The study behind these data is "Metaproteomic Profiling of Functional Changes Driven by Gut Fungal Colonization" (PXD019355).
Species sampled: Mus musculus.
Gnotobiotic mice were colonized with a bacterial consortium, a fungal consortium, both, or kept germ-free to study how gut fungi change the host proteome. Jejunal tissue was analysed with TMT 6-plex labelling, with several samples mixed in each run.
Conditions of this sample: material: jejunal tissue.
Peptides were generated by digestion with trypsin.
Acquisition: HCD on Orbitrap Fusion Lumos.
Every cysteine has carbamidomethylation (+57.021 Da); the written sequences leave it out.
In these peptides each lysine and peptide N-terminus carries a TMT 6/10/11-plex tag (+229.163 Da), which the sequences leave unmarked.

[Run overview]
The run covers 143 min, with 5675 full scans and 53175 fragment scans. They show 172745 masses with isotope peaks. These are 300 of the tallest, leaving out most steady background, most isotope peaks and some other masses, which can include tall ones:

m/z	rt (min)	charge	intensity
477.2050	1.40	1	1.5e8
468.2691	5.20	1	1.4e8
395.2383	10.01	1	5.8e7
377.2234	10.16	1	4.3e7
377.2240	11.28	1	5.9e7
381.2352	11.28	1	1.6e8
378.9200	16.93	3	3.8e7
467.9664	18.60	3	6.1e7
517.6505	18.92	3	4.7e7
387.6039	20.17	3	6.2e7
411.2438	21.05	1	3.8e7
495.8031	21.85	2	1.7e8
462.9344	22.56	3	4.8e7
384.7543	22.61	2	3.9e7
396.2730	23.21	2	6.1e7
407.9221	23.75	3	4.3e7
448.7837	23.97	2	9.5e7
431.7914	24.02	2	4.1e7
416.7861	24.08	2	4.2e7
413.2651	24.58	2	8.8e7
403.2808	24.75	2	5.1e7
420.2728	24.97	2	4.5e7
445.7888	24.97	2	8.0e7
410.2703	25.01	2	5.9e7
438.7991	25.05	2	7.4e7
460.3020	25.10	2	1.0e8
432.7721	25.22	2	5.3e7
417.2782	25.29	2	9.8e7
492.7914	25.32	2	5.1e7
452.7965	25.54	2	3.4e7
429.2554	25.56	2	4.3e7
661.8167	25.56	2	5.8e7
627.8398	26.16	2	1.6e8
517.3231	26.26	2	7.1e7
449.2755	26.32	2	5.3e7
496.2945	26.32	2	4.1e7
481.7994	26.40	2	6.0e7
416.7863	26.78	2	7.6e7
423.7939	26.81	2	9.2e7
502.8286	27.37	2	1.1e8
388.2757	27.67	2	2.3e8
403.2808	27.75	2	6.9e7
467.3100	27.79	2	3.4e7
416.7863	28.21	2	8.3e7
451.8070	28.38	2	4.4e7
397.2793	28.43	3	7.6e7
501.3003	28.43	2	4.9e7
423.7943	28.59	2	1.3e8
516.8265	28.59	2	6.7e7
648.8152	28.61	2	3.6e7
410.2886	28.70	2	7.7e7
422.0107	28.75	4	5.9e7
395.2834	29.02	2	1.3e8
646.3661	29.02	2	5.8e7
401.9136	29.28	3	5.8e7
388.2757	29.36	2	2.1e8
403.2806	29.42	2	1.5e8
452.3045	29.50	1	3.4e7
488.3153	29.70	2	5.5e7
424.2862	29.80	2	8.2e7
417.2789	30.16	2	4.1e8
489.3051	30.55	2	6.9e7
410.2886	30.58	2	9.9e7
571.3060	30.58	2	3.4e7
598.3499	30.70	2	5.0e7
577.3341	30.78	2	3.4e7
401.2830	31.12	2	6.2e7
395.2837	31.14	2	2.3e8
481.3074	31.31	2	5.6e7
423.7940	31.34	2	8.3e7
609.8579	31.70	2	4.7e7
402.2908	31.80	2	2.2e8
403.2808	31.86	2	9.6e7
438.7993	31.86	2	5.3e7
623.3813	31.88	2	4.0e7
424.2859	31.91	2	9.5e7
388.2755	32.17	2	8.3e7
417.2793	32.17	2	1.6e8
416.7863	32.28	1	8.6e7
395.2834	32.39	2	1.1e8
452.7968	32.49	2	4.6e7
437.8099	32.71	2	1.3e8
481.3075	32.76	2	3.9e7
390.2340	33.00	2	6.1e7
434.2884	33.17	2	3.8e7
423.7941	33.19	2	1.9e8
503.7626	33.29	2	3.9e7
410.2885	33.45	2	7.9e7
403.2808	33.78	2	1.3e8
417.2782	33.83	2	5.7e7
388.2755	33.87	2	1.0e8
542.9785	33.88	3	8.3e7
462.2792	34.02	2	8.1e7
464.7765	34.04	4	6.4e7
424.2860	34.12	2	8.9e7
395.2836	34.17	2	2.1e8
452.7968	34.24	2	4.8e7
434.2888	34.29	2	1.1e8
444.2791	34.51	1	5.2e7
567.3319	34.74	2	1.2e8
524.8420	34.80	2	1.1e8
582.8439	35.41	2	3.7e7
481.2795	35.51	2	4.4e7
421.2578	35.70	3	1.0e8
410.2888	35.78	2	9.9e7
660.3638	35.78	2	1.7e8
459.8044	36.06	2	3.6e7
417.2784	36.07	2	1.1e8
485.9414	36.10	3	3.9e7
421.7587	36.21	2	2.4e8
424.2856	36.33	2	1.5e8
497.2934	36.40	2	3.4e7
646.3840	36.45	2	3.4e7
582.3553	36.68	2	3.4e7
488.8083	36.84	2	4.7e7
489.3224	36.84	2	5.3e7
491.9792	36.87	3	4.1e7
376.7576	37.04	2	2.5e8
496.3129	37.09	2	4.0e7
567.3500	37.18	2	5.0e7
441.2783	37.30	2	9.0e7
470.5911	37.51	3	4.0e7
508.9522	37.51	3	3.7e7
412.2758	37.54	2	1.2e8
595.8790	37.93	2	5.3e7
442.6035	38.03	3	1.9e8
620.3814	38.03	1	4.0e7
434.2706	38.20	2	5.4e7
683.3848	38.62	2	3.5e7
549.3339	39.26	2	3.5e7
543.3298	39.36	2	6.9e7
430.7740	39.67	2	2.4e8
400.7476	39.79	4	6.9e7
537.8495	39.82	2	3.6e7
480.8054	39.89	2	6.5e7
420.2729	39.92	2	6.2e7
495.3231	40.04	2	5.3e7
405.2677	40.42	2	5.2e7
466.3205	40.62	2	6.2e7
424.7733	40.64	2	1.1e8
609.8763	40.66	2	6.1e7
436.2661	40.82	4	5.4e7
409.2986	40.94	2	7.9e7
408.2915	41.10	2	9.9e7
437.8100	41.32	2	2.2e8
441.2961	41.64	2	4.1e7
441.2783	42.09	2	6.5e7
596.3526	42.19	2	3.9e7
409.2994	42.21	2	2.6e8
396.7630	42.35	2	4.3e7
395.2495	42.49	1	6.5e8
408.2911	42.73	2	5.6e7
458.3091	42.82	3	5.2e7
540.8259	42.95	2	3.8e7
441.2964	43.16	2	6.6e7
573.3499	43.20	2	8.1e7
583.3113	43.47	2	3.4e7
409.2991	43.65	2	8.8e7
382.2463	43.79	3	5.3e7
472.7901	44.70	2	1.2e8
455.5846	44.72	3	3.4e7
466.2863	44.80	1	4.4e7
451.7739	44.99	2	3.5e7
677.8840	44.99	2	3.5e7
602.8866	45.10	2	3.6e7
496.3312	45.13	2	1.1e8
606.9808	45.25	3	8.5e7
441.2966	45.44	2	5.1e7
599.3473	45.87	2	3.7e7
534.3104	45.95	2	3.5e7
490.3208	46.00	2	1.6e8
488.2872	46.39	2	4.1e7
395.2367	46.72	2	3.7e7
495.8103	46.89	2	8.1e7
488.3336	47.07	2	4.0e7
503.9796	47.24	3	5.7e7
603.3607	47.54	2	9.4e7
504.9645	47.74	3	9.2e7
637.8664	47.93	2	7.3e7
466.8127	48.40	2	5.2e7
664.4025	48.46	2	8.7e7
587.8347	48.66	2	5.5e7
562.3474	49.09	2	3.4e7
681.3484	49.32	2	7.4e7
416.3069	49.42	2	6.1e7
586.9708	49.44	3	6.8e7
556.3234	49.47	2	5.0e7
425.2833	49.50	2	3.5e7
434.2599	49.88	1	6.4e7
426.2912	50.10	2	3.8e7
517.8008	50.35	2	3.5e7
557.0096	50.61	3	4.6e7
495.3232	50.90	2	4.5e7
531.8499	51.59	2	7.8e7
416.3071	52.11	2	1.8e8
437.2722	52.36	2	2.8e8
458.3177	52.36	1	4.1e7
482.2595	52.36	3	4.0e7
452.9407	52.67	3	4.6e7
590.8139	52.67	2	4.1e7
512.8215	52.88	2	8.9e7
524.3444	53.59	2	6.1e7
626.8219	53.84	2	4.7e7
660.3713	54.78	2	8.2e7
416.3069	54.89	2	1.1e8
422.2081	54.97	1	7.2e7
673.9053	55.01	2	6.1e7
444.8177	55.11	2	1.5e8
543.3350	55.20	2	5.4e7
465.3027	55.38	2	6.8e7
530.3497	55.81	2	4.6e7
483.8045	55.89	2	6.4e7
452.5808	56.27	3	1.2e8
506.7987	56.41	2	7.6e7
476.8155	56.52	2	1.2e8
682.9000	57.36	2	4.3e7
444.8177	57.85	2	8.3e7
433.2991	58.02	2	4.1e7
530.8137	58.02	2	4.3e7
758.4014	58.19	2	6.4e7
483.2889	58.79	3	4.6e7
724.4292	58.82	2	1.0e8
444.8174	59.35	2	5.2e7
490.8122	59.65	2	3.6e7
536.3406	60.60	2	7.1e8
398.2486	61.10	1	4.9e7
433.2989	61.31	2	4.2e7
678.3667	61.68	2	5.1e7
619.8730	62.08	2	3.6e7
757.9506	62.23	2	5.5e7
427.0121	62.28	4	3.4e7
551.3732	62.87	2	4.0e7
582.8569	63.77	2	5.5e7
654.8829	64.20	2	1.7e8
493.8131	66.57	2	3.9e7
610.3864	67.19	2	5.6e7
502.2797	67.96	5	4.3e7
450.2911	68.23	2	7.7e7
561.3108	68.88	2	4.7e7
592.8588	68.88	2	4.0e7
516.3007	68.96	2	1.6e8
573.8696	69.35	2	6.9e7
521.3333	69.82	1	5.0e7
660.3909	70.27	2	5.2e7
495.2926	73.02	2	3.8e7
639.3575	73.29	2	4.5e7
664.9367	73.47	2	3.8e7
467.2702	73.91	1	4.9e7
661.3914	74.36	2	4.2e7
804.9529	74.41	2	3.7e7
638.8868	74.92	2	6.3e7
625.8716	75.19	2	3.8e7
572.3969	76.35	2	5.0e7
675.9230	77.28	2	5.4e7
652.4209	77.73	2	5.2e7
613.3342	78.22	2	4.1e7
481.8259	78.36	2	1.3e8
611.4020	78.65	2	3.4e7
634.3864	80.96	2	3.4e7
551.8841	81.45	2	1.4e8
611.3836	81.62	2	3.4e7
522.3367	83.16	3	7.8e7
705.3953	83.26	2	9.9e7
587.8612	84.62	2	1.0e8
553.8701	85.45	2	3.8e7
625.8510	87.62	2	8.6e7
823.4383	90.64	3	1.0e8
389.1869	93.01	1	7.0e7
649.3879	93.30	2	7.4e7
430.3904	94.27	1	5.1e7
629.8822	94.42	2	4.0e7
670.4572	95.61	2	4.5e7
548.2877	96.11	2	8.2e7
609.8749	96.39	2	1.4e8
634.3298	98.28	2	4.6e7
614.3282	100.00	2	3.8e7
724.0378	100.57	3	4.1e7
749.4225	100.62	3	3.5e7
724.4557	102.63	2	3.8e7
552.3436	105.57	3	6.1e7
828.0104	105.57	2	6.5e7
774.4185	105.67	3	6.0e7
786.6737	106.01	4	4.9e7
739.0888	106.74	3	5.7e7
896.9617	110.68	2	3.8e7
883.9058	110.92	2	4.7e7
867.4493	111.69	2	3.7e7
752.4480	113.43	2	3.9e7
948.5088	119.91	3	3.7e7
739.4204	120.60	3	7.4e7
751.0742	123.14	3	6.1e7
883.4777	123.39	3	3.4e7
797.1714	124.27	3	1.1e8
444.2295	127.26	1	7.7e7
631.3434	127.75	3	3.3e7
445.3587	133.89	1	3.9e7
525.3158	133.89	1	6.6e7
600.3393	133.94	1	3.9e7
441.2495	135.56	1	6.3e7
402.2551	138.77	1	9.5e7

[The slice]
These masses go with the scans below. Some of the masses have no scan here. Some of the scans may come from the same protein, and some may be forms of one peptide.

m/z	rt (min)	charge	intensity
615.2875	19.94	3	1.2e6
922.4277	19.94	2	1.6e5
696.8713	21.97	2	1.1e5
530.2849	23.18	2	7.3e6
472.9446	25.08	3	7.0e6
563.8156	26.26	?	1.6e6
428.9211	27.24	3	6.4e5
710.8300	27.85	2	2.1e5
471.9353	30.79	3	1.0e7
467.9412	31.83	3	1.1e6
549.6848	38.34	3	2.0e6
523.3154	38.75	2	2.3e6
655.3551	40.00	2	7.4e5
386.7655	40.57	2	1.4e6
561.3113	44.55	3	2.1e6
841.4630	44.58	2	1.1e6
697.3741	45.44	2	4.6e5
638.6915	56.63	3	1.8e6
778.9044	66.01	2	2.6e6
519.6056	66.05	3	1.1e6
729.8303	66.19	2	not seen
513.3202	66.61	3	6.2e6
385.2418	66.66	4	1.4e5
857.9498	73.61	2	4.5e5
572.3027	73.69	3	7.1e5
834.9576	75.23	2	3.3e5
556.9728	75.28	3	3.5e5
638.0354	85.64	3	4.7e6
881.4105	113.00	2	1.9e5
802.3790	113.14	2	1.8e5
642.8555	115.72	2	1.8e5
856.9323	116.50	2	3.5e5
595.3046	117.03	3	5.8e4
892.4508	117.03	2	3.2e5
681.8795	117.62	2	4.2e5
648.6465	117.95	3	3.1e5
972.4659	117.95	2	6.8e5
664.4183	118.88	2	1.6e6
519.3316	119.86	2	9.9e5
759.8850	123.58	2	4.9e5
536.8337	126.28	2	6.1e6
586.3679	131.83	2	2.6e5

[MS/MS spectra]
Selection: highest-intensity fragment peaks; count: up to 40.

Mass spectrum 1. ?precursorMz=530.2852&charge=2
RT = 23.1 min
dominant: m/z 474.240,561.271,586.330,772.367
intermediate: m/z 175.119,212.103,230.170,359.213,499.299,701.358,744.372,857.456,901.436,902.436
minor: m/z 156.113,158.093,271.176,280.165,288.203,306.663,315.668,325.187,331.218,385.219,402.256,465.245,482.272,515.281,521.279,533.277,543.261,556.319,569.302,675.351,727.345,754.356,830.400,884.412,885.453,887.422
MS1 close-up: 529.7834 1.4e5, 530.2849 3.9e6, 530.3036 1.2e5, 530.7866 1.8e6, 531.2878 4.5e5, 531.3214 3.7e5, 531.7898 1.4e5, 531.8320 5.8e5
Assignment: EDSPNLR - 98%
Source protein: Glutathione S-transferase omega-1 (Gsto1, O09131)
What each peak is:
| m/z | ion |
|---|---|
| 158.093 | y1-NH3 |
| 175.119 | y1 |
| 212.103 | int. PN |
| 230.170 | cleaved tag |
| 271.176 | y2-NH3 |
| 288.203 | y2 |
| 325.187 | int. PNL |
| 331.218 | a1 |
| 359.213 | b1 |
| 385.219 | y3-NH3 |
| 474.240 | b2 |
| 482.272 | y4-NH3 |
| 499.299 | y4 |
| 521.279 | precursor-H2O 2+ |
| 533.277 | a3 |
| 543.261 | b3-H2O |
| 561.271 | b3 |
| 569.302 | y5-NH3 |
| 586.330 | y5 |
| 701.358 | y6 |
| 744.372 | a5 |
| 754.356 | b5-H2O |
| 772.367 | b5 |
| 857.456 | a6 |
| 885.453 | b6 |

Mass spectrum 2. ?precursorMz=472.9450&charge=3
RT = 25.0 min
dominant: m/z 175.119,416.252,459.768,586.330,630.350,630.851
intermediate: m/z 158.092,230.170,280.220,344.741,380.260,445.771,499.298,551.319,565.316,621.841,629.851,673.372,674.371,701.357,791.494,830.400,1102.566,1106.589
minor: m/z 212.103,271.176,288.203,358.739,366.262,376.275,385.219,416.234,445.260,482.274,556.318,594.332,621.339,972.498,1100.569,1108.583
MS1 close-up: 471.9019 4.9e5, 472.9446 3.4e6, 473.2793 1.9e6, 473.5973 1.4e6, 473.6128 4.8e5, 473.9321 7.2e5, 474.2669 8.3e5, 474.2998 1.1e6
Relative to scan 1, this peptide measures about 357.26 Da heavier. Shared peaks include that scan's y1, y2, y4, y5 and y6.
Assignment: KEDSPNLR - 99%
Source protein: Glutathione S-transferase omega-1 (Gsto1, O09131)
What each peak is:
| m/z | ion |
|---|---|
| 158.092 | y1-NH3 |
| 175.119 | y1 |
| 212.103 | int. PN |
| 230.170 | cleaved tag |
| 271.176 | y2-NH3 |
| 288.203 | y2 |
| 358.739 | b2 2+ |
| 385.219 | y3-NH3 |
| 416.252 | b3 2+ |
| 459.768 | b4 2+ |
| 482.274 | y4-NH3 |
| 499.298 | y4 |
| 565.316 | b6 2+ |
| 586.330 | y5 |
| 701.357 | y6 |
| 830.400 | y7 |

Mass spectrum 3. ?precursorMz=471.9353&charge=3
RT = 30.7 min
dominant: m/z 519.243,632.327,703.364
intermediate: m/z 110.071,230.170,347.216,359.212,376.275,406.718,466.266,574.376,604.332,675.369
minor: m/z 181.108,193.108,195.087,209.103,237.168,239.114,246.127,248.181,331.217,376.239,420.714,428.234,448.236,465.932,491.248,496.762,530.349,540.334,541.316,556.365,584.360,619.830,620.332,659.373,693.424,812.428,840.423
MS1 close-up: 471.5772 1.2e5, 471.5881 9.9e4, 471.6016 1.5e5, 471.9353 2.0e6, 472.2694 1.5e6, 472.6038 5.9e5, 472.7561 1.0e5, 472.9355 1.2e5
Assignment: ECLAHTPK - 99%
Source protein: Glutathione S-transferase omega-1 (Gsto1, O09131)
What each peak is:
| m/z | ion |
|---|---|
| 110.071 | Imm-H |
| 181.108 | int. AH-CO |
| 209.103 | int. AH |
| 230.170 | cleaved tag |
| 237.168 | y2 2+ |
| 239.114 | int. HT |
| 331.217 | a1 |
| 347.216 | y4-H2O 2+ |
| 359.212 | b1 |
| 376.275 | y1 |
| 420.714 | b5 2+ |
| 465.932 | precursor-H2O 3+ |
| 466.266 | precursor-H2O 3+ M+1 |
| 491.248 | a2 |
| 519.243 | b2 |
| 556.365 | y3-H2O |
| 574.376 | y3 |
| 604.332 | a3 |
| 632.327 | b3 |
| 675.369 | a4 |
| 693.424 | y4-H2O |
| 703.364 | b4 |
| 812.428 | a5 |
| 840.423 | b5 |

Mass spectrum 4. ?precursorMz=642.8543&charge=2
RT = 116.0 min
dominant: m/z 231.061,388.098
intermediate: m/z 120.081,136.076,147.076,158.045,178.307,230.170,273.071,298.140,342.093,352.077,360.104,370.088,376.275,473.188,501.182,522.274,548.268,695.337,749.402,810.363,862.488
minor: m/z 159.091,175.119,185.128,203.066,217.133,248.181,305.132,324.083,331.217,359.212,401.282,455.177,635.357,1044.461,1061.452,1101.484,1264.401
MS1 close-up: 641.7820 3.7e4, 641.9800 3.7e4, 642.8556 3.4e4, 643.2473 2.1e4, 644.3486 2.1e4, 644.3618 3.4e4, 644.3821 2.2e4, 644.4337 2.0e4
Assignment: EYLNLYLQ - 80% / another sequence or form - 20%
Source protein: Glutathione S-transferase omega-1 (Gsto1, O09131), if the peptide is right
What each peak is:
| m/z | ion |
|---|---|
| 136.076 | Imm-Y |
| 147.076 | y1 |
| 230.170 | cleaved tag |
| 331.217 | a1 |
| 359.212 | b1 |
| 522.274 | b2 |
| 635.357 | b3 |
| 749.402 | b4 |
| 862.488 | b5 |

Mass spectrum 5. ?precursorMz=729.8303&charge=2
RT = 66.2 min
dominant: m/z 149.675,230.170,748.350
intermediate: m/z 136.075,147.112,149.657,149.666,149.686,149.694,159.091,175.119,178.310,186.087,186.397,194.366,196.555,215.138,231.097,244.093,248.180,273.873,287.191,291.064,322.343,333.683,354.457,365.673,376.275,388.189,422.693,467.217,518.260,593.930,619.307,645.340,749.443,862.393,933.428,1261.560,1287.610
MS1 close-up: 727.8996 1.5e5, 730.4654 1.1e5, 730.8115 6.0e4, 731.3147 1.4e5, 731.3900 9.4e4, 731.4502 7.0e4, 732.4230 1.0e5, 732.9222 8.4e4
Assignment: GCATENACALY - 99%
Source protein: EP1 (Lypd8l, Q6YI28)
What each peak is:
| m/z | ion |
|---|---|
| 136.075 | Imm-Y |
| 230.170 | cleaved tag |
| 287.191 | b1 |
| 518.260 | b3 |
| 619.307 | b4 |
| 748.350 | b5 |
| 862.393 | b6 |
| 933.428 | b7 |

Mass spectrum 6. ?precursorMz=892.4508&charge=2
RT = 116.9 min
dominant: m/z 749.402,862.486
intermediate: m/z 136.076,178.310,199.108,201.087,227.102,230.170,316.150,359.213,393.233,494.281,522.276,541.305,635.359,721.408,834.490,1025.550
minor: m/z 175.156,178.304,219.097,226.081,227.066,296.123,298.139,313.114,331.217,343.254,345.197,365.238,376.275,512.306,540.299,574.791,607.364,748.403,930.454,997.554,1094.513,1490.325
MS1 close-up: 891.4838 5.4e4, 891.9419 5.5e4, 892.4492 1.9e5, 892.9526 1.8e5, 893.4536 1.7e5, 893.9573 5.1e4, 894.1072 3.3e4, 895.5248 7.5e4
Assignment: EYLNLYLQDSPEA - 99%
Source protein: Glutathione S-transferase omega-1 (Gsto1, O09131)
What each peak is:
| m/z | ion |
|---|---|
| 136.076 | Imm-Y |
| 199.108 | int. PE-CO |
| 201.087 | y2-H2O |
| 219.097 | y2 |
| 227.102 | int. PE |
| 230.170 | cleaved tag |
| 298.139 | y3-H2O |
| 316.150 | y3 |
| 331.217 | a1 |
| 359.213 | b1 |
| 494.281 | a2 |
| 522.276 | b2 |
| 607.364 | a3 |
| 635.359 | b3 |
| 721.408 | a4 |
| 749.402 | b4 |
| 834.490 | a5 |
| 862.486 | b5 |
| 997.554 | a6 |
| 1025.550 | b6 |

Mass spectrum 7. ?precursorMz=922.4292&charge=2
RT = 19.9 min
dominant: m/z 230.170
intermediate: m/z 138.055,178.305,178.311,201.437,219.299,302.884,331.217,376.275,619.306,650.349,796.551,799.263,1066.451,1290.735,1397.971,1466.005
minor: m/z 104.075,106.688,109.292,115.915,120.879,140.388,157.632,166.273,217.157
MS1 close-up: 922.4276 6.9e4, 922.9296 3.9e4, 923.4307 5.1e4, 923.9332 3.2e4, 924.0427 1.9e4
Assignment: TQCCTGEQCNK - 99%
Source protein: EP1 (Lypd8l, Q6YI28)
What each peak is:
| m/z | ion |
|---|---|
| 230.170 | cleaved tag |
| 331.217 | b1 |
| 376.275 | y1 |
| 619.306 | b3 |
| 650.349 | y3 |
| 1066.451 | b7 |

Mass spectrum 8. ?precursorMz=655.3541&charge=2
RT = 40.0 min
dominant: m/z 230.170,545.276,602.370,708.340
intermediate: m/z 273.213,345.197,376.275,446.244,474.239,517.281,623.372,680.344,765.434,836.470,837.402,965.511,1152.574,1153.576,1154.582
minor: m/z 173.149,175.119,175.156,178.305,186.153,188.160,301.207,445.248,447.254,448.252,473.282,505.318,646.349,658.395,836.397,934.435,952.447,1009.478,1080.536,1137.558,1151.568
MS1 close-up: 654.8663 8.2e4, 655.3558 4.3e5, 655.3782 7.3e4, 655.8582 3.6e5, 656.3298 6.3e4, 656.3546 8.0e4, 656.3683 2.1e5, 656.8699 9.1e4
Assignment: DEAYPEK - 99%
Source protein: Glutathione S-transferase omega-1 (Gsto1, O09131)
What each peak is:
| m/z | ion |
|---|---|
| 230.170 | cleaved tag |
| 345.197 | b1 |
| 376.275 | y1 |
| 446.244 | a2 |
| 474.239 | b2 |
| 505.318 | y2 |
| 517.281 | a3 |
| 545.276 | b3 |
| 602.370 | y3 |
| 646.349 | precursor-H2O 2+ |
| 680.344 | a4 |
| 708.340 | b4 |
| 765.434 | y4 |
| 836.470 | y5 |
| 934.435 | b6 |
| 965.511 | y6 |

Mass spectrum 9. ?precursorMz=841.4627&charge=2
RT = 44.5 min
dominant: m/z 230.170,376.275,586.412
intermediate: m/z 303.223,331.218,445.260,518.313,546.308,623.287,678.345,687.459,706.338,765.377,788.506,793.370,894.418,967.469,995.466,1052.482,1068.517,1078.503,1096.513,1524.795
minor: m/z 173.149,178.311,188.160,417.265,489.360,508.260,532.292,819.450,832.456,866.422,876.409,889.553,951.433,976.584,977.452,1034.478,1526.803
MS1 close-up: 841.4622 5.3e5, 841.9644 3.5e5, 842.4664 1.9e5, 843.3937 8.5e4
Assignment: TNTCSTTTPLK - 99%
Source protein: EP1 (Lypd8l, Q6YI28)
What each peak is:
| m/z | ion |
|---|---|
| 230.170 | cleaved tag |
| 303.223 | a1 |
| 331.218 | b1 |
| 376.275 | y1 |
| 417.265 | a2 |
| 445.260 | b2 |
| 489.360 | y2 |
| 518.313 | a3 |
| 546.308 | b3 |
| 586.412 | y3 |
| 678.345 | a4 |
| 687.459 | y4 |
| 706.338 | b4 |
| 765.377 | a5 |
| 788.506 | y5 |
| 793.370 | b5 |
| 832.456 | precursor-H2O 2+ |
| 866.422 | a6 |
| 876.409 | b6-H2O |
| 889.553 | y6 |
| 894.418 | b6 |
| 967.469 | a7 |
| 976.584 | y7 |
| 977.452 | b7-H2O |
| 995.466 | b7 |
| 1068.517 | a8 |
| 1078.503 | b8-H2O |
| 1096.513 | b8 |

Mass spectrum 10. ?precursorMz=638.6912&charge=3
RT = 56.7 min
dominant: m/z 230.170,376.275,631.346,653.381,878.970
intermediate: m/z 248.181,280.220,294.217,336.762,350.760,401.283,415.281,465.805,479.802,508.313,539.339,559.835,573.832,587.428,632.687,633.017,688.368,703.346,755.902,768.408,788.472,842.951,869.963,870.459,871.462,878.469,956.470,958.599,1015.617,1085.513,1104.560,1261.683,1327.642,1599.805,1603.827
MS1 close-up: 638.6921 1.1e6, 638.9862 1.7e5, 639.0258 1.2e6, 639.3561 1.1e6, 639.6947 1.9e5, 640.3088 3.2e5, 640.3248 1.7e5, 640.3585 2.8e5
Assignment: KLEEGMDNYK - 99%
Source protein: Glutathione S-transferase omega-1 (Gsto1, O09131)
What each peak is:
| m/z | ion |
|---|---|
| 230.170 | cleaved tag |
| 294.217 | b1 2+ |
| 350.760 | b2 2+ |
| 376.275 | y1 |
| 415.281 | b3 2+ |
| 479.802 | b4 2+ |
| 508.313 | b5 2+ |
| 539.339 | y2 |
| 573.832 | b6 2+ |
| 587.428 | b1 |
| 631.346 | b7 2+ |
| 632.687 | precursor-H2O 3+ |
| 633.017 | precursor-NH3 3+ |
| 653.381 | y3 |
| 688.368 | b8 2+ |
| 768.408 | y4 |
| 956.470 | y6 |
| 958.599 | b4 |
| 1015.617 | b5 |
| 1085.513 | y7 |
| 1261.683 | b7 |
| 1327.642 | y9 |

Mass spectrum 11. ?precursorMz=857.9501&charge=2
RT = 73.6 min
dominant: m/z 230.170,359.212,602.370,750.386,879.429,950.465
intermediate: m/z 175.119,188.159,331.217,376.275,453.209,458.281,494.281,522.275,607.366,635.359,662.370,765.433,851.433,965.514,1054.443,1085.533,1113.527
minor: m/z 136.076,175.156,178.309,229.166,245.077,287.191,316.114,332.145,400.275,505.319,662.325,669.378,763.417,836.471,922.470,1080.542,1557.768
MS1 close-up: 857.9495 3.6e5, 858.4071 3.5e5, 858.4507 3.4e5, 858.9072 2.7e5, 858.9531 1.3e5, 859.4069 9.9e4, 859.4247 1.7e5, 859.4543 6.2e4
Compared with scan 8, the neutral mass is about 405.19 Da heavier. Recurring here: scan 8's y1, y2, y3, y4, y5 and y6. Shifted by that mass: scan 8's b1 to 750.386 (b4 here), b2 to 879.429 (b5 here), b3 to 950.465 (b6 here), b4 to 1113.527 (b7 here).
Assignment: EYLDEAYPEK - 99%
Source protein: Glutathione S-transferase omega-1 (Gsto1, O09131)
What each peak is:
| m/z | ion |
|---|---|
| 136.076 | Imm-Y |
| 230.170 | cleaved tag |
| 245.077 | int. DE |
| 316.114 | int. DEA |
| 331.217 | a1 |
| 359.212 | b1 |
| 376.275 | y1 |
| 494.281 | a2 |
| 505.319 | y2 |
| 522.275 | b2 |
| 602.370 | y3 |
| 607.366 | a3 |
| 635.359 | b3 |
| 750.386 | b4 |
| 765.433 | y4 |
| 836.471 | y5 |
| 851.433 | a5 |
| 879.429 | b5 |
| 922.470 | a6 |
| 950.465 | b6 |
| 965.514 | y6 |
| 1080.542 | y7 |
| 1085.533 | a7 |
| 1113.527 | b7 |

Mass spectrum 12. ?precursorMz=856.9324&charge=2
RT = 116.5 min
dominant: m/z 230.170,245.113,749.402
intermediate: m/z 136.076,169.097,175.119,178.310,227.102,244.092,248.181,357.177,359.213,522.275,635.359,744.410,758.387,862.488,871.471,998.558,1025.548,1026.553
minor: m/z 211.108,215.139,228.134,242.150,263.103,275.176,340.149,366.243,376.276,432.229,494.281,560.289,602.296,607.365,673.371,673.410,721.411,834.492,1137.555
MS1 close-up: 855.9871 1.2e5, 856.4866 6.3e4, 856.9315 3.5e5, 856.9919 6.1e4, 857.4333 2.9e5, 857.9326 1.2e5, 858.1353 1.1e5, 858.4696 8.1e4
Against scan 6, this peptide measures about 71.04 Da lighter. Recurring here: that scan's b1, b2, b3, b4, b5 and b6. Moved by the same mass: that scan's y3 to 245.113 (y2 here).
Assignment: EYLNLYLQDSPE - 99%
Source protein: Glutathione S-transferase omega-1 (Gsto1, O09131)
What each peak is:
| m/z | ion |
|---|---|
| 136.076 | Imm-Y |
| 227.102 | y2-H2O |
| 228.134 | int. LN |
| 230.170 | cleaved tag |
| 242.150 | int. LQ |
| 244.092 | int. QD |
| 245.113 | y2 |
| 357.177 | int. LQD |
| 359.213 | b1 |
| 494.281 | a2 |
| 522.275 | b2 |
| 607.365 | a3 |
| 635.359 | b3 |
| 721.411 | a4 |
| 749.402 | b4 |
| 834.492 | a5 |
| 862.488 | b5 |
| 1025.548 | b6 |

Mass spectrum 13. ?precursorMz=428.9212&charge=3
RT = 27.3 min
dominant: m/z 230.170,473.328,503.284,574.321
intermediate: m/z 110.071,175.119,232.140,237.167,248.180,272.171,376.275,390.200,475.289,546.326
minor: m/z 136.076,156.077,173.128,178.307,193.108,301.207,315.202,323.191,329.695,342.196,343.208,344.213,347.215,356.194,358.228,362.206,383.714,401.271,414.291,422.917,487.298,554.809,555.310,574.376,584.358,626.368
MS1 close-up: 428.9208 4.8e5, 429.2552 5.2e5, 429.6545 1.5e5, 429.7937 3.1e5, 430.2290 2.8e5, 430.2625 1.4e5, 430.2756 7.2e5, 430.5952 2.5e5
Against scan 3, the neutral mass is about 129.04 Da lighter. The peaks in common include scan 3's y1, y2 2+ and y3. Shifted by that mass, divided by the ion's charge: scan 3's b2 to 390.200 (b1 here), b3 to 503.284 (b2 here), b4 to 574.321 (b3 here), b5 2+ to 356.194 (b4 2+ here).
Assignment: CLAHTPK - 98%
Source protein: Glutathione S-transferase omega-1 (Gsto1, O09131)
What each peak is:
| m/z | ion |
|---|---|
| 110.071 | Imm-H |
| 230.170 | cleaved tag |
| 237.167 | y2 2+ |
| 347.215 | y4-H2O 2+ |
| 356.194 | b4 2+ |
| 362.206 | a1 |
| 376.275 | y1 |
| 390.200 | b1 |
| 422.917 | precursor-H2O 3+ |
| 473.328 | y2 |
| 475.289 | a2 |
| 503.284 | b2 |
| 546.326 | a3 |
| 574.321 | b3 |
| 574.376 | y3 |

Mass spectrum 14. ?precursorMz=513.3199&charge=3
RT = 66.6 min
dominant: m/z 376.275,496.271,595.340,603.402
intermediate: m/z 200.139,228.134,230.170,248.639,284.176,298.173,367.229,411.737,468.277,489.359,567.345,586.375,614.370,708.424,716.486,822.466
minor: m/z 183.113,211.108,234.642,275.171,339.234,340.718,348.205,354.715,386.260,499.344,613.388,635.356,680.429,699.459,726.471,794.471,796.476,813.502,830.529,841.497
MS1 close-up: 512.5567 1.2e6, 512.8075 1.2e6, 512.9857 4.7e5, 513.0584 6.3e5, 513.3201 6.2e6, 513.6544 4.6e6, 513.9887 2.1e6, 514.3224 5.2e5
Assignment: HEVININLK - 99%
Source protein: Glutathione S-transferase omega-1 (Gsto1, O09131) (or a close relative)
What each peak is:
| m/z | ion |
|---|---|
| 200.139 | int. IN-CO |
| 228.134 | int. IN |
| 230.170 | cleaved tag |
| 248.639 | b2 2+ |
| 298.173 | b3 2+ |
| 339.234 | a1 |
| 354.715 | b4 2+ |
| 367.229 | b1 |
| 376.275 | y1 |
| 411.737 | b5 2+ |
| 468.277 | b6 2+ |
| 489.359 | y2 |
| 496.271 | b2 |
| 567.345 | a3 |
| 595.340 | b3 |
| 603.402 | y3 |
| 680.429 | a4 |
| 699.459 | y4-NH3 |
| 708.424 | b4 |
| 716.486 | y4 |
| 794.471 | a5 |
| 813.502 | y5-NH3 |
| 822.466 | b5 |
| 830.529 | y5 |

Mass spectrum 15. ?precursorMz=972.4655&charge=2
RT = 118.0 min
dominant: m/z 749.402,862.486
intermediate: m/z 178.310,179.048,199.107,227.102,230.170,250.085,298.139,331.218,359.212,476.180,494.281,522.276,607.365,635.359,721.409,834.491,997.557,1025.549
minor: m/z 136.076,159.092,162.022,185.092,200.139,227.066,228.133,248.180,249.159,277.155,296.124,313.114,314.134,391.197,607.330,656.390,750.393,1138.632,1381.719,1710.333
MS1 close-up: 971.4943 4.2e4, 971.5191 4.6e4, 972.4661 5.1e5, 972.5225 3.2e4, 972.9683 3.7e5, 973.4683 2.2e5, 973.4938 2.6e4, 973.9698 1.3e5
Compared with scan 6, the neutral mass is about 160.03 Da heavier. Shared peaks include that scan's b1, b2, b3, b4, b5 and b6. Shifted by that mass: that scan's y3 to 476.180 (y4 here).
Assignment: EYLNLYLQDSPEAC - 99%
Source protein: Glutathione S-transferase omega-1 (Gsto1, O09131)
What each peak is:
| m/z | ion |
|---|---|
| 136.076 | Imm-Y |
| 179.048 | y1 |
| 185.092 | int. SP |
| 199.107 | int. PE-CO |
| 200.139 | int. LN-CO |
| 227.102 | int. PE |
| 228.133 | int. LN |
| 230.170 | cleaved tag |
| 249.159 | int. YL-CO |
| 250.085 | y2 |
| 277.155 | int. YL |
| 296.124 | int. SPE-H2O |
| 298.139 | int. PEA |
| 314.134 | int. SPE |
| 331.218 | a1 |
| 359.212 | b1 |
| 391.197 | int. YLN |
| 476.180 | y4 |
| 494.281 | a2 |
| 522.276 | b2 |
| 607.365 | a3 |
| 635.359 | b3 |
| 721.409 | a4 |
| 749.402 | b4 |
| 834.491 | a5 |
| 862.486 | b5 |
| 997.557 | a6 |
| 1025.549 | b6 |
| 1138.632 | b7 |
| 1381.719 | b9 |

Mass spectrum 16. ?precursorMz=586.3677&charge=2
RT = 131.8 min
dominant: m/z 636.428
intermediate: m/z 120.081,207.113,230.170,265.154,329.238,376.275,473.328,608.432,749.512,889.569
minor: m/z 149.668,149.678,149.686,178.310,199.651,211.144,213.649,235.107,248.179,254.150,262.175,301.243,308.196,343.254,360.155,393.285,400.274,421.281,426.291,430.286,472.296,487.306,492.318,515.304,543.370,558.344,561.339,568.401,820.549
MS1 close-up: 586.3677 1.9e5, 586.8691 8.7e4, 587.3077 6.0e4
Assignment: VPPLIASFV - 99%
Source protein: Glutathione S-transferase omega-1 (Gsto1, O09131)
What each peak is:
| m/z | ion |
|---|---|
| 120.081 | Imm-F |
| 207.113 | int. SF-CO |
| 211.144 | int. PL |
| 230.170 | cleaved tag |
| 235.107 | int. SF |
| 265.154 | y2 |
| 301.243 | a1 |
| 308.196 | int. PPL |
| 329.238 | b1 |
| 421.281 | int. PPLI |
| 426.291 | b2 |
| 492.318 | int. PPLIA |
| 608.432 | a4 |
| 636.428 | b4 |
| 749.512 | b5 |
| 820.549 | b6 |
| 889.569 | b7-H2O |

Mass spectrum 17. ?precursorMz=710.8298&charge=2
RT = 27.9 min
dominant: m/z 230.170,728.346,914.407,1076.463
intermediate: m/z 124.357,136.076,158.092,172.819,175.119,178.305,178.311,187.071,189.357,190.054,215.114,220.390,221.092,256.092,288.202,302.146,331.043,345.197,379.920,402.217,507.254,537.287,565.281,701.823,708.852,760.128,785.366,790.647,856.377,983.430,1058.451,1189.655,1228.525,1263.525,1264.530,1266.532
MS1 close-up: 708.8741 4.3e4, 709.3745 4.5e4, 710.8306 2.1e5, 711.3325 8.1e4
Assignment: DGYYGESTSGR - 99%
Source protein: Proprotein convertase subtilisin/kexin type 5 (Pcsk5, Q04592)
What each peak is:
| m/z | ion |
|---|---|
| 136.076 | Imm-Y |
| 158.092 | y1-NH3 |
| 175.119 | y1 |
| 187.071 | int. GE |
| 215.114 | y2-NH3 |
| 221.092 | int. GY |
| 230.170 | cleaved tag |
| 302.146 | y3-NH3 |
| 345.197 | b1 |
| 402.217 | b2 |
| 507.254 | y5 |
| 537.287 | a3 |
| 565.281 | b3 |
| 701.823 | precursor-H2O 2+ |
| 728.346 | b4 |
| 785.366 | b5 |
| 856.377 | y8 |
| 914.407 | b6 |
| 983.430 | b7-H2O |
| 1058.451 | y10-H2O |
| 1076.463 | y10 |
| 1228.525 | b10-H2O |

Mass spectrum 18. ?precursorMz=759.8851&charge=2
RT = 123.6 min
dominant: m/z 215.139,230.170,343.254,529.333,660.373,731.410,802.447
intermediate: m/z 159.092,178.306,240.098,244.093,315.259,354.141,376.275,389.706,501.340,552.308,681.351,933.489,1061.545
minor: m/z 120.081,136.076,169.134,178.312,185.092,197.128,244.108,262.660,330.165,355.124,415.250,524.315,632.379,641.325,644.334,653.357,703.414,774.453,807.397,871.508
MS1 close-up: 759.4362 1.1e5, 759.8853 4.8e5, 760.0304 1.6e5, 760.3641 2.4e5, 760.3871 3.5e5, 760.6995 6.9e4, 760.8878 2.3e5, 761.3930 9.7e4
Assignment: LWMAAMQQDPV - 99%
Source protein: Glutathione S-transferase omega-1 (Gsto1, O09131)
What each peak is:
| m/z | ion |
|---|---|
| 159.092 | Imm-W |
| 197.128 | y2-H2O |
| 215.139 | y2 |
| 230.170 | cleaved tag |
| 244.093 | int. QD |
| 315.259 | a1 |
| 330.165 | y3 |
| 343.254 | b1 |
| 501.340 | a2 |
| 529.333 | b2 |
| 632.379 | a3 |
| 660.373 | b3 |
| 703.414 | a4 |
| 731.410 | b4 |
| 774.453 | a5 |
| 802.447 | b5 |
| 933.489 | b6 |
| 1061.545 | b7 |

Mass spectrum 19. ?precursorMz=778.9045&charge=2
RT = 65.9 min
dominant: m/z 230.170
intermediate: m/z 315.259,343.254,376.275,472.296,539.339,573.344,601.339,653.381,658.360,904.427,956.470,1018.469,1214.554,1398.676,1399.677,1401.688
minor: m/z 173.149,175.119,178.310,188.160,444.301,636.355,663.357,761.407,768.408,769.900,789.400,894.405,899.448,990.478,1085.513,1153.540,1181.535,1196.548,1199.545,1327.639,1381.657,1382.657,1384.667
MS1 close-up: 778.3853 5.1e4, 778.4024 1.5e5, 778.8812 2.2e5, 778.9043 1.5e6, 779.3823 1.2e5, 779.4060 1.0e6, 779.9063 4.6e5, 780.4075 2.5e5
Compared with scan 10, the neutral mass is about 357.26 Da lighter. The peaks in common include that scan's y1, y2, y3, y4, y6 and y7. Moved by the same mass: scan 10's b4 to 601.339 (b3 here), b5 to 658.360 (b4 here), b7 to 904.427 (b6 here).
Assignment: LEEGMDNYK - 99%
Source protein: Glutathione S-transferase omega-1 (Gsto1, O09131)
What each peak is:
| m/z | ion |
|---|---|
| 230.170 | cleaved tag |
| 315.259 | a1 |
| 343.254 | b1 |
| 376.275 | y1 |
| 444.301 | a2 |
| 472.296 | b2 |
| 539.339 | y2 |
| 573.344 | a3 |
| 601.339 | b3 |
| 636.355 | y3-NH3 |
| 653.381 | y3 |
| 658.360 | b4 |
| 761.407 | a5 |
| 768.408 | y4 |
| 769.900 | precursor-H2O 2+ |
| 789.400 | b5 |
| 899.448 | y5 |
| 904.427 | b6 |
| 956.470 | y6 |
| 990.478 | a7 |
| 1018.469 | b7 |
| 1085.513 | y7 |
| 1153.540 | a8 |
| 1181.535 | b8 |
| 1196.548 | y8-H2O |
| 1214.554 | y8 |

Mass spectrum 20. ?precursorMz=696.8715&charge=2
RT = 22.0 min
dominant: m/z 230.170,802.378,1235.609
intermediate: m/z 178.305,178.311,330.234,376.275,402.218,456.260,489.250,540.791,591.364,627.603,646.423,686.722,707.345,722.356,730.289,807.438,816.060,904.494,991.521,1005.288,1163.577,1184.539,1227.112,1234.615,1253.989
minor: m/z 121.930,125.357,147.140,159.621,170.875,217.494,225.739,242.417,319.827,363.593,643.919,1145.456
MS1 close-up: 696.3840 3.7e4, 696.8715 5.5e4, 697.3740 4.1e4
Assignment: GDSPTDSQK - 98%
Source protein: Succinate dehydrogenase assembly factor 2, mitochondrial (Sdhaf2, Q8C6I2)
What each peak is:
| m/z | ion |
|---|---|
| 230.170 | cleaved tag |
| 376.275 | y1 |
| 402.218 | b2 |
| 489.250 | b3 |
| 591.364 | y3 |
| 802.378 | b6 |
| 807.438 | y5 |
| 904.494 | y6 |
| 991.521 | y7 |

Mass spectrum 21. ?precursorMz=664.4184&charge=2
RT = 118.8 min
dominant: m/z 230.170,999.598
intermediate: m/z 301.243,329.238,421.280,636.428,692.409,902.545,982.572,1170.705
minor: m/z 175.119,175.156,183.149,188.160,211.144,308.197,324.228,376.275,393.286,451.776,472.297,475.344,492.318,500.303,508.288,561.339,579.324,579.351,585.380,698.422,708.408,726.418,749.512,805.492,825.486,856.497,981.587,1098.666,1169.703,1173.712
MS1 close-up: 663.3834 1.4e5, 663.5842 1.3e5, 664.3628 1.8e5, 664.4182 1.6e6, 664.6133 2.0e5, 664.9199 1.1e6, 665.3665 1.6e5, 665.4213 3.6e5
Compared with scan 16, the neutral mass is about 156.10 Da heavier. Shared peaks include scan 16's b1, b4 and b5.
Assignment: VPPLIASFVR - 99%
Source protein: Glutathione S-transferase omega-1 (Gsto1, O09131)
What each peak is:
| m/z | ion |
|---|---|
| 175.119 | y1 |
| 183.149 | int. PL-CO |
| 211.144 | int. PL |
| 230.170 | cleaved tag |
| 301.243 | a1 |
| 308.197 | int. PPL |
| 324.228 | int. PLI |
| 329.238 | b1 |
| 421.280 | int. PPLI |
| 451.776 | y8 2+ |
| 492.318 | int. PPLIA |
| 500.303 | y9 2+ |
| 508.288 | y4 |
| 579.324 | y5 |
| 579.351 | int. PPLIAS |
| 636.428 | b4 |
| 692.409 | y6 |
| 749.512 | b5 |
| 805.492 | y7 |
| 902.545 | y8 |
| 981.587 | y9-H2O |
| 982.572 | y9-NH3 |
| 999.598 | y9 |

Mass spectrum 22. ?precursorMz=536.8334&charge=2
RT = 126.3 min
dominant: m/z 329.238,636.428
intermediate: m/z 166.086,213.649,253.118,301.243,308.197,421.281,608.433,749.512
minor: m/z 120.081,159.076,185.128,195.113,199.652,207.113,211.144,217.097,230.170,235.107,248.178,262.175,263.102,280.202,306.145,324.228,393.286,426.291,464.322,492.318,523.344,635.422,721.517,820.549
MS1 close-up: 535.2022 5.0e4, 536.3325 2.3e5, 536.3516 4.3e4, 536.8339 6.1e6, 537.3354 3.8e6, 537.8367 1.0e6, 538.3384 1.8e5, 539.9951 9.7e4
Against scan 16, the neutral mass is about 99.07 Da lighter. Shared peaks include that scan's b1, b2, b4, b5 and b6. Shifted by that mass: that scan's y2 to 166.086 (y1 here).
Assignment: VPPLIASF - 99%
Source protein: Glutathione S-transferase omega-1 (Gsto1, O09131)
What each peak is:
| m/z | ion |
|---|---|
| 120.081 | Imm-F |
| 159.076 | int. AS |
| 166.086 | y1 |
| 185.128 | int. IA |
| 195.113 | int. PP |
| 211.144 | int. PL |
| 230.170 | cleaved tag |
| 235.107 | y2-H2O |
| 253.118 | y2 |
| 301.243 | a1 |
| 306.145 | y3-H2O |
| 308.197 | int. PPL |
| 324.228 | int. PLI |
| 329.238 | b1 |
| 421.281 | int. PPLI |
| 426.291 | b2 |
| 492.318 | int. PPLIA |
| 523.344 | b3 |
| 608.433 | a4 |
| 636.428 | b4 |
| 721.517 | a5 |
| 749.512 | b5 |
| 820.549 | b6 |

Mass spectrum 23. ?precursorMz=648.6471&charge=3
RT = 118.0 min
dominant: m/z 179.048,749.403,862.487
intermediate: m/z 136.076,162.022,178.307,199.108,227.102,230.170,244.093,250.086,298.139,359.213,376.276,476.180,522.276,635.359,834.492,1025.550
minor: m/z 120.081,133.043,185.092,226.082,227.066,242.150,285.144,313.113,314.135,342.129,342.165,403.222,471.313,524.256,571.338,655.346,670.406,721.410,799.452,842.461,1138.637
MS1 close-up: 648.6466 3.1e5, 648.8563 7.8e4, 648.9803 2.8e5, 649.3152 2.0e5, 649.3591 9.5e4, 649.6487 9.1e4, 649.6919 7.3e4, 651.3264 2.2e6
Same neutral mass as scan 15, at another charge and at about the same time. Recurring here: scan 15's b3, b4, b5, b6, b7, y1, y2 and y4.
Assignment: EYLNLYLQDSPEAC - 99%
Source protein: Glutathione S-transferase omega-1 (Gsto1, O09131)
What each peak is:
| m/z | ion |
|---|---|
| 133.043 | Imm-C(cam) |
| 136.076 | Imm-Y |
| 179.048 | y1 |
| 185.092 | int. SP |
| 199.108 | int. PE-CO |
| 227.102 | int. PE |
| 230.170 | cleaved tag |
| 242.150 | int. LQ |
| 244.093 | int. QD |
| 250.086 | y2 |
| 298.139 | int. PEA |
| 314.135 | int. SPE |
| 359.213 | b1 |
| 476.180 | y4 |
| 522.276 | b2 |
| 635.359 | b3 |
| 721.410 | a4 |
| 749.403 | b4 |
| 834.492 | a5 |
| 862.487 | b5 |
| 1025.550 | b6 |
| 1138.637 | b7 |

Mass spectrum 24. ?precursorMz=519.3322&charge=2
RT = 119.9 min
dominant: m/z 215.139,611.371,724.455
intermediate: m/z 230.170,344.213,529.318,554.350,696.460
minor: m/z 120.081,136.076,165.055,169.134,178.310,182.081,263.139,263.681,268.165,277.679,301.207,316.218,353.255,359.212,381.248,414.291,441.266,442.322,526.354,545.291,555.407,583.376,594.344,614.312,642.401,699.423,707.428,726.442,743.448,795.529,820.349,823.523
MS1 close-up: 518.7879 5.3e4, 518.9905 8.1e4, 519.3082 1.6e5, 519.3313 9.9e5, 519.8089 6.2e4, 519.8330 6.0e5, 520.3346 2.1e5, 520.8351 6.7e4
Assignment: NPLGLVPV - 99%
Source protein: Glutathione S-transferase omega-1 (Gsto1, O09131)
What each peak is:
| m/z | ion |
|---|---|
| 215.139 | y2 |
| 230.170 | cleaved tag |
| 268.165 | int. PLG |
| 316.218 | a1 |
| 344.213 | b1 |
| 381.248 | int. PLGL |
| 441.266 | b2 |
| 526.354 | a3 |
| 554.350 | b3 |
| 583.376 | a4 |
| 594.344 | b4-NH3 |
| 611.371 | b4 |
| 696.460 | a5 |
| 707.428 | b5-NH3 |
| 724.455 | b5 |
| 795.529 | a6 |
| 823.523 | b6 |

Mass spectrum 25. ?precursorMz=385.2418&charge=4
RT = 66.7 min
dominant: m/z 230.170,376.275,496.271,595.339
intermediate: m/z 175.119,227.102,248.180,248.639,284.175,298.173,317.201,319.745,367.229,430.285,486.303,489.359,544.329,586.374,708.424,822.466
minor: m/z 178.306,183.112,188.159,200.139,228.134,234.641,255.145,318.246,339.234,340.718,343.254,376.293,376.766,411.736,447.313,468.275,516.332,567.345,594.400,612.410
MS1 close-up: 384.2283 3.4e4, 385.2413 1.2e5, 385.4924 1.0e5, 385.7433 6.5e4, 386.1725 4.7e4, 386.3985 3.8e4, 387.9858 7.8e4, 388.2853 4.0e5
Same neutral mass as scan 14, in a different charge state and at about the same time. Shared peaks include scan 14's b3, b3 2+, b4, b5, b5 2+, b6 2+, y1 and y2.
Assignment: HEVININLK - 99%
Source protein: Glutathione S-transferase omega-1 (Gsto1, O09131) (or a close relative)
What each peak is:
| m/z | ion |
|---|---|
| 200.139 | int. IN-CO |
| 228.134 | int. IN |
| 230.170 | cleaved tag |
| 248.639 | b2 2+ |
| 298.173 | b3 2+ |
| 339.234 | a1 |
| 367.229 | b1 |
| 376.275 | y1 |
| 411.736 | b5 2+ |
| 468.275 | b6 2+ |
| 489.359 | y2 |
| 496.271 | b2 |
| 567.345 | a3 |
| 595.339 | b3 |
| 708.424 | b4 |
| 822.466 | b5 |

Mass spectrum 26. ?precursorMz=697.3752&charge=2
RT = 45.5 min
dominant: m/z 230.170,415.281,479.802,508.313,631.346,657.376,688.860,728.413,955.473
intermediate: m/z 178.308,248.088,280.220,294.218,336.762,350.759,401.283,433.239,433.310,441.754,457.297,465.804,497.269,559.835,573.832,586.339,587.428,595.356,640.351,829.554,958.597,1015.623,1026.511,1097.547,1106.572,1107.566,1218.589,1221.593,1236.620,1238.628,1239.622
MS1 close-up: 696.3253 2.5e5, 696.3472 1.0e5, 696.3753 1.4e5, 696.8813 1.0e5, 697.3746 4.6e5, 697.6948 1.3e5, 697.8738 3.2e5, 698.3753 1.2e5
Compared with scan 10, the neutral mass is about 520.32 Da lighter. Recurring here: that scan's b1, b4, b4 2+, b5, b5 2+, b6 2+ and b7 2+. Moved by the same mass: scan 10's y4 to 248.088 (y2 here).
Assignment: KLEEGMDN - 99%
Source protein: Glutathione S-transferase omega-1 (Gsto1, O09131)
What each peak is:
| m/z | ion |
|---|---|
| 230.170 | cleaved tag |
| 248.088 | y2 |
| 479.802 | b4 2+ |
| 508.313 | b5 2+ |
| 573.832 | b6 2+ |
| 587.428 | b1 |
| 631.346 | b7 2+ |
| 688.860 | precursor-NH3 2+ |
| 829.554 | b3 |
| 958.597 | b4 |
| 1015.623 | b5 |

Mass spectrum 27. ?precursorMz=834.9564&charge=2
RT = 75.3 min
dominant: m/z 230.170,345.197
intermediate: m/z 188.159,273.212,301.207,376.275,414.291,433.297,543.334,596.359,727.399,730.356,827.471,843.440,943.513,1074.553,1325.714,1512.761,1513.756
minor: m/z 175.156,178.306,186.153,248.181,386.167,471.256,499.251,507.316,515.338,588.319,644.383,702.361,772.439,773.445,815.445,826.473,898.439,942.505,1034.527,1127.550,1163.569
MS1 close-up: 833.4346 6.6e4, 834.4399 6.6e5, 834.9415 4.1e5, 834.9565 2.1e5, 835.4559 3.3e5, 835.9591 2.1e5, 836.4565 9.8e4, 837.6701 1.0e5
Assignment: DPSSNIVMYGK - 99%
Source protein: EP1 (Lypd8l, Q6YI28)
What each peak is:
| m/z | ion |
|---|---|
| 230.170 | cleaved tag |
| 345.197 | b1 |
| 376.275 | y1 |
| 386.167 | int. PSSN |
| 433.297 | y2 |
| 499.251 | int. PSSNI |
| 596.359 | y3 |
| 702.361 | a5 |
| 727.399 | y4 |
| 730.356 | b5 |
| 815.445 | a6 |
| 826.473 | y5 |
| 843.440 | b6 |
| 942.505 | b7 |

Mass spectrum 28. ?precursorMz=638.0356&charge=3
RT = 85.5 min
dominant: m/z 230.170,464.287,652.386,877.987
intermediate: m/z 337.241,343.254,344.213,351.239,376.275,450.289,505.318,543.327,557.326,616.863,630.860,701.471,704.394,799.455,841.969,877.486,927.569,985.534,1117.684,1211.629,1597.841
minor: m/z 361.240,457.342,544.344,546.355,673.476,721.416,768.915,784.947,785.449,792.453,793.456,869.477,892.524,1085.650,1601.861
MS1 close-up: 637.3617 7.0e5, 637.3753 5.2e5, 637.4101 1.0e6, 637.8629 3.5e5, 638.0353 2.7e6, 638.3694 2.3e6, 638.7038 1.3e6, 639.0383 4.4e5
Assignment: NKPEWFFEK - 99%
Source protein: Glutathione S-transferase omega-1 (Gsto1, O09131)
What each peak is:
| m/z | ion |
|---|---|
| 230.170 | cleaved tag |
| 344.213 | b1 |
| 351.239 | b2 2+ |
| 376.275 | y1 |
| 464.287 | b4 2+ |
| 505.318 | y2 |
| 557.326 | b5 2+ |
| 630.860 | b6 2+ |
| 652.386 | y3 |
| 673.476 | a2 |
| 701.471 | b2 |
| 704.394 | b7 2+ |
| 768.915 | b8 2+ |
| 784.947 | y8 2+ |
| 785.449 | y8 2+ M+1 |
| 799.455 | y4 |
| 927.569 | b4 |
| 985.534 | y5 |
| 1211.629 | y7 |

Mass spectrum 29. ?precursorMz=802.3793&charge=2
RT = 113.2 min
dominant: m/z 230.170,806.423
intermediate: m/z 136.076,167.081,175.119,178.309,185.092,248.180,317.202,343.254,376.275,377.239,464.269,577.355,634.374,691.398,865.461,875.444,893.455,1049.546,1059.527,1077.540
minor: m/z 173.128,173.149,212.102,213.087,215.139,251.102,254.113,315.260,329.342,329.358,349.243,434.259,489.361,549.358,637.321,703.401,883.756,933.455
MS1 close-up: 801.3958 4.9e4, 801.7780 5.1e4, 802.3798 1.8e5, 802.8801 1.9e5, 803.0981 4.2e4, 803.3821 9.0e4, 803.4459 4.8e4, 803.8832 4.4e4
Assignment: SFLGGDSPSMVDY - 99%
Source protein: Glutathione S-transferase omega-1 (Gsto1, O09131)
What each peak is:
| m/z | ion |
|---|---|
| 136.076 | Imm-Y |
| 167.081 | int. SP-H2O |
| 185.092 | int. SP |
| 230.170 | cleaved tag |
| 317.202 | b1 |
| 464.269 | b2 |
| 549.358 | a3 |
| 577.355 | b3 |
| 634.374 | b4 |
| 691.398 | b5 |
| 806.423 | b6 |
| 865.461 | a7 |
| 875.444 | b7-H2O |
| 893.455 | b7 |
| 1049.546 | a9 |
| 1059.527 | b9-H2O |
| 1077.540 | b9 |

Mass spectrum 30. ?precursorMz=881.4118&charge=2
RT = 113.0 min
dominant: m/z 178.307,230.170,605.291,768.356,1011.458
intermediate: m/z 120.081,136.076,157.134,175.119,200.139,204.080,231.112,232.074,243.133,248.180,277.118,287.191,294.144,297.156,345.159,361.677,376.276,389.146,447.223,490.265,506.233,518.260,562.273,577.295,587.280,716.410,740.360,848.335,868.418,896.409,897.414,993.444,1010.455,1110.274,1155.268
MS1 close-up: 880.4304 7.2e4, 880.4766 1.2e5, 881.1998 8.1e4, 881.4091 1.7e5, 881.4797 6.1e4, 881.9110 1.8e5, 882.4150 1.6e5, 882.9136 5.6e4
Assignment: GCASYQNLCALEF - 99%
Source protein: EP1 (Lypd8l, Q6YI28)
What each peak is:
| m/z | ion |
|---|---|
| 120.081 | Imm-F |
| 136.076 | Imm-Y |
| 204.080 | int. CA-CO |
| 230.170 | cleaved tag |
| 232.074 | int. CA |
| 243.133 | int. LE |
| 277.118 | y2-H2O |
| 287.191 | b1 |
| 345.159 | int. LCA |
| 447.223 | b2 |
| 490.265 | a3 |
| 518.260 | b3 |
| 577.295 | a4 |
| 587.280 | b4-H2O |
| 605.291 | b4 |
| 740.360 | a5 |
| 768.356 | b5 |
| 868.418 | a6 |
| 896.409 | b6 |
| 1010.455 | b7 |
| 1011.458 | b7 M+1 |

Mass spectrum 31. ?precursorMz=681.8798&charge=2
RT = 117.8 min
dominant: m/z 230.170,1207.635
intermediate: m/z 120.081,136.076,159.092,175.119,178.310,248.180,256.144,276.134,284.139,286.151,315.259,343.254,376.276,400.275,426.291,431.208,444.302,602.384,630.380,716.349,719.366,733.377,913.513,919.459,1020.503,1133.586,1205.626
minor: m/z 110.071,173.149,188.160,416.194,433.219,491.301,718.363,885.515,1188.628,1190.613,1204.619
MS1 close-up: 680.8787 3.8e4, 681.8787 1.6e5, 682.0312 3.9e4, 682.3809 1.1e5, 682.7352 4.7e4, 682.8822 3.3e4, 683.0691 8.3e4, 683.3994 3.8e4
Assignment: LTWPWFQR - 99%
Source protein: Glutathione S-transferase omega-1 (Gsto1, O09131)
What each peak is:
| m/z | ion |
|---|---|
| 120.081 | Imm-F |
| 159.092 | Imm-W |
| 175.119 | y1 |
| 230.170 | cleaved tag |
| 256.144 | int. WP-CO |
| 276.134 | int. FQ |
| 284.139 | int. WP |
| 286.151 | y2-NH3 |
| 315.259 | a1 |
| 343.254 | b1 |
| 426.291 | b2-H2O |
| 431.208 | int. PWF |
| 433.219 | y3-NH3 |
| 444.302 | b2 |
| 602.384 | a3 |
| 630.380 | b3 |
| 716.349 | y5-NH3 |
| 733.377 | y5 |
| 885.515 | a5 |
| 913.513 | b5 |
| 919.459 | y6 |
| 1020.503 | y7 |
| 1188.628 | b7 |

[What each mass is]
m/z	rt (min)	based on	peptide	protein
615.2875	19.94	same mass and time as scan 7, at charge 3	TQCCTGEQCNK	Lypd8l
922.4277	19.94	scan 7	TQCCTGEQCNK	Lypd8l
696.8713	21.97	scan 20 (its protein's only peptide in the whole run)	GDSPTDSQK	Sdhaf2 (rests on one peptide)
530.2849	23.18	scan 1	EDSPNLR	Gsto1
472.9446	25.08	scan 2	KEDSPNLR	Gsto1
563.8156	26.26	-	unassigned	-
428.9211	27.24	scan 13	CLAHTPK	Gsto1
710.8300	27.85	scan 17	DGYYGESTSGR	Pcsk5
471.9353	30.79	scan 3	ECLAHTPK	Gsto1
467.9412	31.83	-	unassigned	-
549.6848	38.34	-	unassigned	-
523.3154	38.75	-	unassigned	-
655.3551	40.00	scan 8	DEAYPEK	Gsto1
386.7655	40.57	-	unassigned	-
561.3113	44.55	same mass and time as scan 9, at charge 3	TNTCSTTTPLK	Lypd8l
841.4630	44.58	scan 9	TNTCSTTTPLK	Lypd8l
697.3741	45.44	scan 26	KLEEGMDN	Gsto1
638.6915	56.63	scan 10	KLEEGMDNYK	Gsto1
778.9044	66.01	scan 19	LEEGMDNYK	Gsto1
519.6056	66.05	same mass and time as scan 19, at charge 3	LEEGMDNYK	Gsto1
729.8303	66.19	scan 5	GCATENACALY	Lypd8l
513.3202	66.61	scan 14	HEVININLK	Gsto1 (or a close relative)
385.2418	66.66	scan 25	HEVININLK	Gsto1 (or a close relative)
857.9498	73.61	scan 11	EYLDEAYPEK	Gsto1
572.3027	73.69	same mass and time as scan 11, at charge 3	EYLDEAYPEK	Gsto1
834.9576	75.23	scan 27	DPSSNIVMYGK	Lypd8l
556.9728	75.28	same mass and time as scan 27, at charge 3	DPSSNIVMYGK	Lypd8l
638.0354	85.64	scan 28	NKPEWFFEK	Gsto1
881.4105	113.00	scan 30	GCASYQNLCALEF	Lypd8l
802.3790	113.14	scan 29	SFLGGDSPSMVDY	Gsto1
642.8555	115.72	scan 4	EYLNLYLQ (uncertain)	Gsto1, if the peptide is right
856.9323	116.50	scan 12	EYLNLYLQDSPE	Gsto1
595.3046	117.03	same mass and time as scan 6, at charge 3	EYLNLYLQDSPEA	Gsto1
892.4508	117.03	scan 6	EYLNLYLQDSPEA	Gsto1
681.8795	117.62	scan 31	LTWPWFQR	Gsto1
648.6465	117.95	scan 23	EYLNLYLQDSPEAC	Gsto1
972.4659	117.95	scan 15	EYLNLYLQDSPEAC	Gsto1
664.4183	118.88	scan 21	VPPLIASFVR	Gsto1
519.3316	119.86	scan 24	NPLGLVPV	Gsto1
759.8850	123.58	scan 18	LWMAAMQQDPV	Gsto1
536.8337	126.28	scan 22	VPPLIASF	Gsto1
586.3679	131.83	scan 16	VPPLIASFV	Gsto1

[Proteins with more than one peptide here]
- Scans 1, 2, 3, 6, 8, 10, 11, 12, 13, 14, 15, 16, 18, 19, 21, 22, 23, 24, 25, 26, 28, 29 and 31: 21 peptides of Glutathione S-transferase omega-1 (Gsto1, O09131). These scans cover residues 49-74, 91-100, 123-132, 136-143, 152-182, 190-197, 200-210 and 223-236 of its 240 residues. 1 of the peptides could also come from a close relative. Scan 4 may belong here too.
- Scans 5, 7, 9, 27 and 30: 5 peptides of EP1 (Lypd8l, Q6YI28). These scans cover residues 74-86, 100-110, 135-145 and 160-181 of its 220 residues.